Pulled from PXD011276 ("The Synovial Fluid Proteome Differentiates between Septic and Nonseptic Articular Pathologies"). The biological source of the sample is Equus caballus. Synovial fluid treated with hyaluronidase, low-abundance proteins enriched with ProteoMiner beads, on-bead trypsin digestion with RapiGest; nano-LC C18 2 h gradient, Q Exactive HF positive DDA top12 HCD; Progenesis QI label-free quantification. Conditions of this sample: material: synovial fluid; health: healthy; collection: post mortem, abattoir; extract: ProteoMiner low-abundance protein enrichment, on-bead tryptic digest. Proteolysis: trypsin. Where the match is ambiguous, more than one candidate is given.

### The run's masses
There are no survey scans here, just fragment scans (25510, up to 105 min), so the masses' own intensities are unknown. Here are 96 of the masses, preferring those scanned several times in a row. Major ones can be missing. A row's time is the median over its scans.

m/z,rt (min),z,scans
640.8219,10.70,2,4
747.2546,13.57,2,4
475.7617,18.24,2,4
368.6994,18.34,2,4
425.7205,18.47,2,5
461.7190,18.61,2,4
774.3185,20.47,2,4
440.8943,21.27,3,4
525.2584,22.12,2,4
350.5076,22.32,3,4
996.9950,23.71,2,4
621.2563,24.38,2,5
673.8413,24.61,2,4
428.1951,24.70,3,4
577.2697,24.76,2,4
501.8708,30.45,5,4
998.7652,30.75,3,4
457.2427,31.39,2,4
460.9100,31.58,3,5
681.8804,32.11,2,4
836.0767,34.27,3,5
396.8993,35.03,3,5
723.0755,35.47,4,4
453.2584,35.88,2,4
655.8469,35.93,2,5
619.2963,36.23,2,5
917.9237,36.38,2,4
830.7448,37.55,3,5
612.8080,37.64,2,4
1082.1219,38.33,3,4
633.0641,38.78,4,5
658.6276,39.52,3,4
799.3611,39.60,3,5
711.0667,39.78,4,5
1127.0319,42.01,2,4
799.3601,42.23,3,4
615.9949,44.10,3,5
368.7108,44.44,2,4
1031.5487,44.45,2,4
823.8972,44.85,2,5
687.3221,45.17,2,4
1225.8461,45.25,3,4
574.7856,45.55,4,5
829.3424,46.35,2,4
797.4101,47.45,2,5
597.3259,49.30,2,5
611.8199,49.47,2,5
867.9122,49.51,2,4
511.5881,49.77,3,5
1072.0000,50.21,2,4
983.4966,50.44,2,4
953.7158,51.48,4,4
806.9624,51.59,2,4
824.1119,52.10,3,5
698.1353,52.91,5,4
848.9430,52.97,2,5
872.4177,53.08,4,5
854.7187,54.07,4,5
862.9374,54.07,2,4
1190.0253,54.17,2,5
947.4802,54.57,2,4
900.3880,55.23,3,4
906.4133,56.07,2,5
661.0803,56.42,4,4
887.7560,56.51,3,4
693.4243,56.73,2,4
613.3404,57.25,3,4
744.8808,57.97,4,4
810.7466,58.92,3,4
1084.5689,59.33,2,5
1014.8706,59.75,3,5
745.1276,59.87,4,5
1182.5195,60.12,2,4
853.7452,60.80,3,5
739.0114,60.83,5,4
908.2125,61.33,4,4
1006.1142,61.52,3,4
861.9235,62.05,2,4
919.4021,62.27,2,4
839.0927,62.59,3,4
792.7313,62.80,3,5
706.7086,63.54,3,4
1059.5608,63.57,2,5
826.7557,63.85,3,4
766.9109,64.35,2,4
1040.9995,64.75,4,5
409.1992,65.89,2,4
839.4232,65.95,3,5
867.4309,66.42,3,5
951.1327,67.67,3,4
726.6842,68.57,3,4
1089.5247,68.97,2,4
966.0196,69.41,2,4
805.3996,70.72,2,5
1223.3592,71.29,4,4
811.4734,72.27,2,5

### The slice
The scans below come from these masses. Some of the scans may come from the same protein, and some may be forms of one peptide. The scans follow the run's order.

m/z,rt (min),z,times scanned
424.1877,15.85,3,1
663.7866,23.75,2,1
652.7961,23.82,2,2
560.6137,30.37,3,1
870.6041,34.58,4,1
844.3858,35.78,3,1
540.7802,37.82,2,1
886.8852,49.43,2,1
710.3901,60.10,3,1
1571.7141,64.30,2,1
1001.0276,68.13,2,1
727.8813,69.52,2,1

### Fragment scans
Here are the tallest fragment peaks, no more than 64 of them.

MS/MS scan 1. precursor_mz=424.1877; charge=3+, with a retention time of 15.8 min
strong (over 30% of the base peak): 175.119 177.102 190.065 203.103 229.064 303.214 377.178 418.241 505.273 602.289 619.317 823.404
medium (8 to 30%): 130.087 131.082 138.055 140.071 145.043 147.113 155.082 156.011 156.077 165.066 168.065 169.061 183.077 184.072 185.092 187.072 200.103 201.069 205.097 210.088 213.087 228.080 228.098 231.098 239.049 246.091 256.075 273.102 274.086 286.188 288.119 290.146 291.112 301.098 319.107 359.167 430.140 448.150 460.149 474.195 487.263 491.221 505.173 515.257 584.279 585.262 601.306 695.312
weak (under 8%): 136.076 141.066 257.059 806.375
First choice: [Carbamidomethyl]-C[Carbamidomethyl]TEGFNSDRK
Match confidence: leaning
From: Vitronectin (VTN, F6V881), if the peptide is right
Fragment matches: 147.113 -> y1 | 303.214 -> y2 | 418.241 -> y3 | 505.273 -> y4 | 619.317 -> y5 | 823.404 -> y7 | 319.107 -> b2 | 448.150 -> b3 | 505.173 -> b4 | 130.087 -> y1-NH3 | 286.188 -> y2-NH3 | 487.263 -> y4-H2O | 601.306 -> y5-H2O | 602.289 -> y5-NH3 | 806.375 -> y7-NH3 | 301.098 -> b2-H2O | 430.140 -> b3-H2O | 190.065 -> a1 | 291.112 -> a2 | 169.061 -> internal-EG-H2O | 177.102 -> internal-GF-CO | 187.072 -> internal-EG | 203.103 -> internal-TE-CO | 205.097 -> internal-GF | 213.087 -> internal-TE-H2O | 231.098 -> internal-TE | 288.119 -> internal-TEG | 359.167 -> internal-SDR

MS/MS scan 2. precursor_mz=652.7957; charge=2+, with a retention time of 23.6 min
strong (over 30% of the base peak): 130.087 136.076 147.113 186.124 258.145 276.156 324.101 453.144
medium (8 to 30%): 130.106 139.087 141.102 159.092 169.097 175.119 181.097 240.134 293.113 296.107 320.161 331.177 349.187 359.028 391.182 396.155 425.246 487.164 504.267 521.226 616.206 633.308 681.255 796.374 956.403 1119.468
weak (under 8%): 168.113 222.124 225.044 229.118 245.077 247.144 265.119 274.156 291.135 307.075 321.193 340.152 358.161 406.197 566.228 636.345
First choice: GKYC[Carbamidomethyl]YELDEK
Match confidence: confident
From: Vitronectin (VTN, F6V881)
Fragment matches: 147.113 -> y1 | 276.156 -> y2 | 391.182 -> y3 | 504.267 -> y4 | 633.308 -> y5 | 796.374 -> y6 | 956.403 -> y7 | 1119.468 -> y8 | 186.124 -> b2 | 349.187 -> b3 | 130.087 -> y1-NH3 | 258.145 -> y2-H2O | 168.113 -> b2-H2O | 169.097 -> b2-NH3 | 331.177 -> b3-H2O | 321.193 -> a3 | 229.118 -> internal-LD | 245.077 -> internal-DE | 265.119 -> internal-YE-CO | 293.113 -> internal-YE | 296.107 -> internal-YC[Carbamidomethyl]-CO | 324.101 -> internal-YC[Carbamidomethyl] | 340.152 -> internal-ELD-H2O | 358.161 -> internal-ELD | 406.197 -> internal-YEL | 453.144 -> internal-C[Carbamidomethyl]YE | 487.164 -> internal-YC[Carbamidomethyl]Y | 521.226 -> internal-YELD | 566.228 -> internal-C[Carbamidomethyl]YEL | 616.206 -> internal-YC[Carbamidomethyl]YE | 136.076 -> immonium Y

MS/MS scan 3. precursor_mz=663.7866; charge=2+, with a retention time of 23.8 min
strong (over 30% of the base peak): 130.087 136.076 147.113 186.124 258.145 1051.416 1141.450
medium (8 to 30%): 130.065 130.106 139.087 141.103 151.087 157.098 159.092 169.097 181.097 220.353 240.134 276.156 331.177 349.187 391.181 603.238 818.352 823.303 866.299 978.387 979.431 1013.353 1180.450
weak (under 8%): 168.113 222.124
Compared with scan 2, this peptide measures about 21.98 Da heavier. The peaks in common include scan 2's b2, b3, y1, y2 and y3. Moved by the same mass: that scan's y6 to 818.352, y7 to 978.387, y8 to 1141.450.
First choice: GKYC[Carbamidomethyl]YELDEK, carrying a sodium ion in place of a proton (+21.982 Da) at an undetermined site
Match confidence: fairly confident
From: Vitronectin (VTN, F6V881)
Fragment matches: 147.113 -> y1 | 276.156 -> y2 | 391.181 -> y3 | 818.352 -> y6 | 978.387 -> y7 | 1141.450 -> y8 | 186.124 -> b2 | 349.187 -> b3 | 823.303 -> b6 | 1051.416 -> b8 | 1180.450 -> b9 | 130.087 -> y1-NH3 | 258.145 -> y2-H2O | 168.113 -> b2-H2O | 169.097 -> b2-NH3 | 331.177 -> b3-H2O | 136.076 -> immonium Y

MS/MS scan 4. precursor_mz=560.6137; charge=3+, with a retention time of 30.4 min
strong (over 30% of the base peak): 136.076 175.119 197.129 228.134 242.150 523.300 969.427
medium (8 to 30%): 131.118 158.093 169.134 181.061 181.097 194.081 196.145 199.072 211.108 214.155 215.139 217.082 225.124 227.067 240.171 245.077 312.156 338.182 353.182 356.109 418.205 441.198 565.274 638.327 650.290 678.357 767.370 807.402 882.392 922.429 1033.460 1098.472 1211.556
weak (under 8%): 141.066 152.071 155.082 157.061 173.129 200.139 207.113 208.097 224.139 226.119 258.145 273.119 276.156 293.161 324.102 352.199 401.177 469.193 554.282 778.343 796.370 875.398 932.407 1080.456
First choice: VQLQLESDEDGKYR
Match confidence: confident
From: Lipid-binding serum glycoprotein N-terminal domain-containing protein (LOC111769984, A0A9L0SGN5)
Fragment matches: 175.119 -> y1 | 338.182 -> y2 | 523.300 -> y4 | 638.327 -> y5 | 767.370 -> y6 | 882.392 -> y7 | 969.427 -> y8 | 1098.472 -> y9 | 1211.556 -> y10 | 228.134 -> b2 | 158.093 -> y1-NH3 | 1080.456 -> y9-H2O | 211.108 -> b2-NH3 | 200.139 -> a2 | 136.076 -> immonium Y

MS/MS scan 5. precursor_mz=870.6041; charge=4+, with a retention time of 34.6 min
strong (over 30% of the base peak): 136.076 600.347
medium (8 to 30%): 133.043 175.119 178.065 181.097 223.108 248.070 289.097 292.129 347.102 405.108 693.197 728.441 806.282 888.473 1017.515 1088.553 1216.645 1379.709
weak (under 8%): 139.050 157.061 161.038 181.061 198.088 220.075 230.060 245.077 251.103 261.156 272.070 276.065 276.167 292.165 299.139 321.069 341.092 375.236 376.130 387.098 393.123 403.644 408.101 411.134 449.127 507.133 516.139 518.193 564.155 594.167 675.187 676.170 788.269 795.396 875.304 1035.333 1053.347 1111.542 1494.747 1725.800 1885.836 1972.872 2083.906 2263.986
First choice: C[Carbamidomethyl]QC[Carbamidomethyl]DELC[Carbamidomethyl]SYYQSC[Carbamidomethyl]C[Carbamidomethyl]ADYQAEC[Carbamidomethyl]KPQVTR
Match confidence: fairly confident
From: Vitronectin (VTN, F6V881)
Fragment matches: 175.119 -> y1 | 276.167 -> y2 | 375.236 -> y3 | 600.347 -> y5 | 728.441 -> y6 | 888.473 -> y7 | 1017.515 -> y8 | 1088.553 -> y9 | 289.097 -> b2 | 449.127 -> b3 | 564.155 -> b4 | 693.197 -> b5 | 806.282 -> b6 | 1053.347 -> b8 | 292.165 -> y5-NH3 2+ | 272.070 -> b2-NH3 | 675.187 -> b5-H2O | 676.170 -> b5-NH3 | 788.269 -> b6-H2O | 1035.333 -> b8-H2O | 133.043 -> a1 | 220.075 -> internal-C[Carbamidomethyl]S-CO | 223.108 -> internal-SY-CO | 230.060 -> internal-C[Carbamidomethyl]S-H2O | 245.077 -> internal-DE | 248.070 -> internal-C[Carbamidomethyl]S | 251.103 -> internal-SY | 276.065 -> internal-C[Carbamidomethyl]D | 292.129 -> internal-YQ | 321.069 -> internal-C[Carbamidomethyl]C[Carbamidomethyl] | 347.102 -> internal-C[Carbamidomethyl]AD | 376.130 -> internal-QSC[Carbamidomethyl] | 387.098 -> internal-C[Carbamidomethyl]DE-H2O | 393.123 -> internal-C[Carbamidomethyl]SY-H2O | 405.108 -> internal-C[Carbamidomethyl]DE | 408.101 -> internal-SC[Carbamidomethyl]C[Carbamidomethyl] | 411.134 -> internal-C[Carbamidomethyl]SY | 507.133 -> internal-C[Carbamidomethyl]C[Carbamidomethyl]AD | 518.193 -> internal-C[Carbamidomethyl]DEL | 136.076 -> immonium Y

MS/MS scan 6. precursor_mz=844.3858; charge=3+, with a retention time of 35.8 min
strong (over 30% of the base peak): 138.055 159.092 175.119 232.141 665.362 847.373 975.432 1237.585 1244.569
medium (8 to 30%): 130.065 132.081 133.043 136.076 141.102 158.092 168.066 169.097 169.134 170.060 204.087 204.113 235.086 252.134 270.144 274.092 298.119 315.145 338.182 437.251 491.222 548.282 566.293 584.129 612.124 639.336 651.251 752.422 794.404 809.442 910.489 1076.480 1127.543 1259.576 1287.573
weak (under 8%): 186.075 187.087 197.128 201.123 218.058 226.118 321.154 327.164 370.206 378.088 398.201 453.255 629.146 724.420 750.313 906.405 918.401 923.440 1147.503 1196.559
First choice: RPGAAWLGTC[Carbamidomethyl]GC[Carbamidomethyl]PATGAPVC[Carbamidomethyl]GSDGR
Match confidence: confident
From: HtrA serine peptidase 4 (HTRA4, F6QQ32)
Fragment matches: 175.119 -> y1 | 232.141 -> y2 | 491.222 -> y5 | 651.251 -> y6 | 750.313 -> y7 | 847.373 -> y8 | 918.401 -> y9 | 975.432 -> y10 | 1076.480 -> y11 | 1244.569 -> y13 | 453.255 -> b5 | 639.336 -> b6 | 752.422 -> b7 | 809.442 -> b8 | 910.489 -> b9 | 1127.543 -> b11 | 1287.573 -> b12 | 158.092 -> y1-NH3 | 1259.576 -> a12 | 141.102 -> internal-PA-CO | 169.097 -> internal-PA | 169.134 -> internal-PV-CO | 197.128 -> internal-PV | 218.058 -> internal-C[Carbamidomethyl]G | 226.118 -> internal-PGA | 252.134 -> internal-PAT-H2O | 270.144 -> internal-PAT | 327.164 -> internal-PATG | 378.088 -> internal-C[Carbamidomethyl]GC[Carbamidomethyl] | 398.201 -> internal-PATGA | 133.043 -> immonium C(cam) | 159.092 -> immonium W

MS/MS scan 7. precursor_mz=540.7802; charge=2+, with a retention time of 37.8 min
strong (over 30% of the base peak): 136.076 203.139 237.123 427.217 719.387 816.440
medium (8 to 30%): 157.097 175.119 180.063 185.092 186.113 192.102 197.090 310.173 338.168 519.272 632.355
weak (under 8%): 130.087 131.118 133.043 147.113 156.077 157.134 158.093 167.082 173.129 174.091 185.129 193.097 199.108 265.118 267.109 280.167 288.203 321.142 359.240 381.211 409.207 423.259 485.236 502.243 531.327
First choice: TYPSLC[Carbamidomethyl]ALR
Match confidence: confident
From: HtrA serine peptidase 4 (HTRA4, F6QQ32)
Fragment matches: 175.119 -> y1 | 288.203 -> y2 | 359.240 -> y3 | 519.272 -> y4 | 632.355 -> y5 | 719.387 -> y6 | 816.440 -> y7 | 265.118 -> b2 | 158.093 -> y1-NH3 | 502.243 -> y4-NH3 | 237.123 -> a2 | 157.097 -> internal-PS-CO | 157.134 -> internal-AL-CO | 167.082 -> internal-PS-H2O | 185.092 -> internal-PS | 185.129 -> internal-AL | 133.043 -> immonium C(cam) | 136.076 -> immonium Y

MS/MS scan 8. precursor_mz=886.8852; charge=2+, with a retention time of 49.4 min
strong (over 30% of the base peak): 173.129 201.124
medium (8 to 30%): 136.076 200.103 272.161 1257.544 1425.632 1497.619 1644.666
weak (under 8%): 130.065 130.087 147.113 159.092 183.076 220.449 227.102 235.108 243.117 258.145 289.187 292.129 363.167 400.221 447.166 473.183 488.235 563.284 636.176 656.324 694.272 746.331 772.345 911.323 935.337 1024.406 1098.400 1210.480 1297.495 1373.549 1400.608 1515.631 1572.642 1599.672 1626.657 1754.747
First choice: SIAQYWLGC[Carbamidomethyl]PAPDEK with a calcium ion in place of two protons (+37.947 Da) (unlocalised)
Match confidence: fairly confident
From: Vitronectin (VTN, F6V881)
Fragment matches: 147.113 -> y1 | 694.272 -> y6 | 911.323 -> y8 | 1024.406 -> y9 | 1210.480 -> y10 | 1373.549 -> y11 | 1572.642 -> y13 | 201.124 -> b2 | 272.161 -> b3 | 400.221 -> b4 | 563.284 -> b5 | 1497.619 -> b13 | 1626.657 -> b14 | 130.087 -> y1-NH3 | 258.145 -> y2-H2O | 447.166 -> y8-H2O 2+ | 173.129 -> a2 | 200.103 -> internal-AQ | 292.129 -> internal-QY | 363.167 -> internal-AQY | 136.076 -> immonium Y | 159.092 -> immonium W

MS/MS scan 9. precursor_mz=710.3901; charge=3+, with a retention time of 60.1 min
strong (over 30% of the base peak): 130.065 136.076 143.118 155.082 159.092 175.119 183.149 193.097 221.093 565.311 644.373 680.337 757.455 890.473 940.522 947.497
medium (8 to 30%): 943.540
First choice: KLIQDVWGIEGPIDAAFTR
Match confidence: fairly confident
From: Vitronectin (VTN, F6V881)
Fragment matches: 175.119 -> y1 | 565.311 -> y5 | 680.337 -> y6 | 890.473 -> y8 | 947.497 -> y9 | 940.522 -> b8 | 155.082 -> internal-GP | 159.092 -> immonium W

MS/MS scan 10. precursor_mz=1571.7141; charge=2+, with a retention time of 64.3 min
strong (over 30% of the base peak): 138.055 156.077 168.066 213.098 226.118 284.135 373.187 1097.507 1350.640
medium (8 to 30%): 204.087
First choice: DTSSGGTGQPQFISQDWPGVPTQVDAAMAGH
Match confidence: tentative
From: Vitronectin (VTN, F6V881), if the peptide is right
Fragment matches: 156.077 -> y1 | 213.098 -> y2 | 284.135 -> y3 | 1097.507 -> y11 | 1350.640 -> y14 | 226.118 -> internal-QP | 373.187 -> internal-PQF

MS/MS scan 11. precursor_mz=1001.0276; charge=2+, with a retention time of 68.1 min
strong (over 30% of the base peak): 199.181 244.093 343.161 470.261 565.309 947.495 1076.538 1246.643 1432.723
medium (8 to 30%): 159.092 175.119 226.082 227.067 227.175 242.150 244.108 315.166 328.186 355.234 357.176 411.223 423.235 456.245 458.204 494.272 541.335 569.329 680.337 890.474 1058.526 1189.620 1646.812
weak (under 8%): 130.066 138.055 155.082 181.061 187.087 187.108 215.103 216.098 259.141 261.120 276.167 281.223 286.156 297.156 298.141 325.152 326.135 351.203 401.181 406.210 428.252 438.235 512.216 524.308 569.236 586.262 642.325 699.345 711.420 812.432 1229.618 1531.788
Relative to scan 9, the neutral mass is about 128.11 Da lighter. Shared peaks include scan 9's y1, y5, y6, y8 and y9. Moved by the same mass: scan 9's b8 to 812.432 (b7 here).
First choice: LIQDVWGIEGPIDAAFTR
Match confidence: confident
From: Vitronectin (VTN, F6V881)
Fragment matches: 175.119 -> y1 | 276.167 -> y2 | 423.235 -> y3 | 494.272 -> y4 | 565.309 -> y5 | 680.337 -> y6 | 890.474 -> y8 | 947.495 -> y9 | 1076.538 -> y10 | 1189.620 -> y11 | 1246.643 -> y12 | 1432.723 -> y13 | 1531.788 -> y14 | 1646.812 -> y15 | 227.175 -> b2 | 355.234 -> b3 | 470.261 -> b4 | 569.329 -> b5 | 812.432 -> b7 | 259.141 -> y2-NH3 | 406.210 -> y3-NH3 | 1058.526 -> y10-H2O | 1229.618 -> y12-NH3 | 199.181 -> a2 | 541.335 -> a5 | 155.082 -> internal-GP | 187.108 -> internal-DV-CO | 215.103 -> internal-DV | 216.098 -> internal-QD-CO | 242.150 -> internal-IQ | 244.093 -> internal-QD | 244.108 -> internal-WG | 286.156 -> internal-VW | 343.161 -> internal-QDV | 357.176 -> internal-IQD | 401.181 -> internal-DVW | 456.245 -> internal-IQDV | 458.204 -> internal-DVWG | 159.092 -> immonium W

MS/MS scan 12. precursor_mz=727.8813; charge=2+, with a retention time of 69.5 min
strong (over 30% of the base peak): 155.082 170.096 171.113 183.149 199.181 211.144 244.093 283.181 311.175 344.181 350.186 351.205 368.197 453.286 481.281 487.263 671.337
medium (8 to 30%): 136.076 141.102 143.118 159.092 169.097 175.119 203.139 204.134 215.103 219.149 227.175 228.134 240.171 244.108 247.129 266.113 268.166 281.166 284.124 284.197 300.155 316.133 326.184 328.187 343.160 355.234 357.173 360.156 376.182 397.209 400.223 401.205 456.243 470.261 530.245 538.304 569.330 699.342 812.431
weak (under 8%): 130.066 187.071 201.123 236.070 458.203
Compared with scan 11, this peptide measures about 546.29 Da lighter. Recurring here: that scan's b2, b3, b4, b5 and b7. Shifted by that mass: scan 11's y8 to 344.181 (y3 here), y9 to 401.205 (y4 here), y10 to 530.245 (y5 here).
First choice: LIQDVWGIEGPID
Match confidence: confident
From: Vitronectin (VTN, F6V881)
Fragment matches: 247.129 -> y2 | 344.181 -> y3 | 401.205 -> y4 | 530.245 -> y5 | 227.175 -> b2 | 355.234 -> b3 | 470.261 -> b4 | 569.330 -> b5 | 812.431 -> b7 | 199.181 -> a2 | 159.092 -> immonium W

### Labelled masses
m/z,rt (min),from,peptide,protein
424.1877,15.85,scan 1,[Carbamidomethyl]-C[Carbamidomethyl]TEGFNSDRK (uncertain),"VTN, if the peptide is right"
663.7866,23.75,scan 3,"GKYC[Carbamidomethyl]YELDEK and a sodium ion in place of a proton (+21.982 Da), position not fixed by the fragments",VTN
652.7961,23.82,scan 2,GKYC[Carbamidomethyl]YELDEK,VTN
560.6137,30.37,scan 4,VQLQLESDEDGKYR,Lipid-binding serum glycoprotein N-terminal domain-containing protein (A0A9L0SGN5)
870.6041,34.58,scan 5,C[Carbamidomethyl]QC[Carbamidomethyl]DELC[Carbamidomethyl]SYYQSC[Carbamidomethyl]C[Carbamidomethyl]ADYQAEC[Carbamidomethyl]KPQVTR,VTN
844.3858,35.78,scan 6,RPGAAWLGTC[Carbamidomethyl]GC[Carbamidomethyl]PATGAPVC[Carbamidomethyl]GSDGR,HTRA4
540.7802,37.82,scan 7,TYPSLC[Carbamidomethyl]ALR,HTRA4
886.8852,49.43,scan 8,SIAQYWLGC[Carbamidomethyl]PAPDEK with a calcium ion in place of two protons (+37.947 Da) (unlocalised),VTN
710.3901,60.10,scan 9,KLIQDVWGIEGPIDAAFTR,VTN
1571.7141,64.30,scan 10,DTSSGGTGQPQFISQDWPGVPTQVDAAMAGH (uncertain),"VTN, if the peptide is right"
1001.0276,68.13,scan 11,LIQDVWGIEGPIDAAFTR,VTN
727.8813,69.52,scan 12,LIQDVWGIEGPID,VTN

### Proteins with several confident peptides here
- Scans 2, 3, 5, 8, 9, 11 and 12: 6 peptides of Vitronectin (VTN, F6V881). These scans cover residues 38-64, 181-190, 198-216 and 471-485 of its 485 residues. Scans 1 and 10 may belong here too.
- Scans 6 and 7: 2 peptides of HtrA serine peptidase 4 (HTRA4, F6QQ32). These scans cover residues 102-135 of its 482 residues.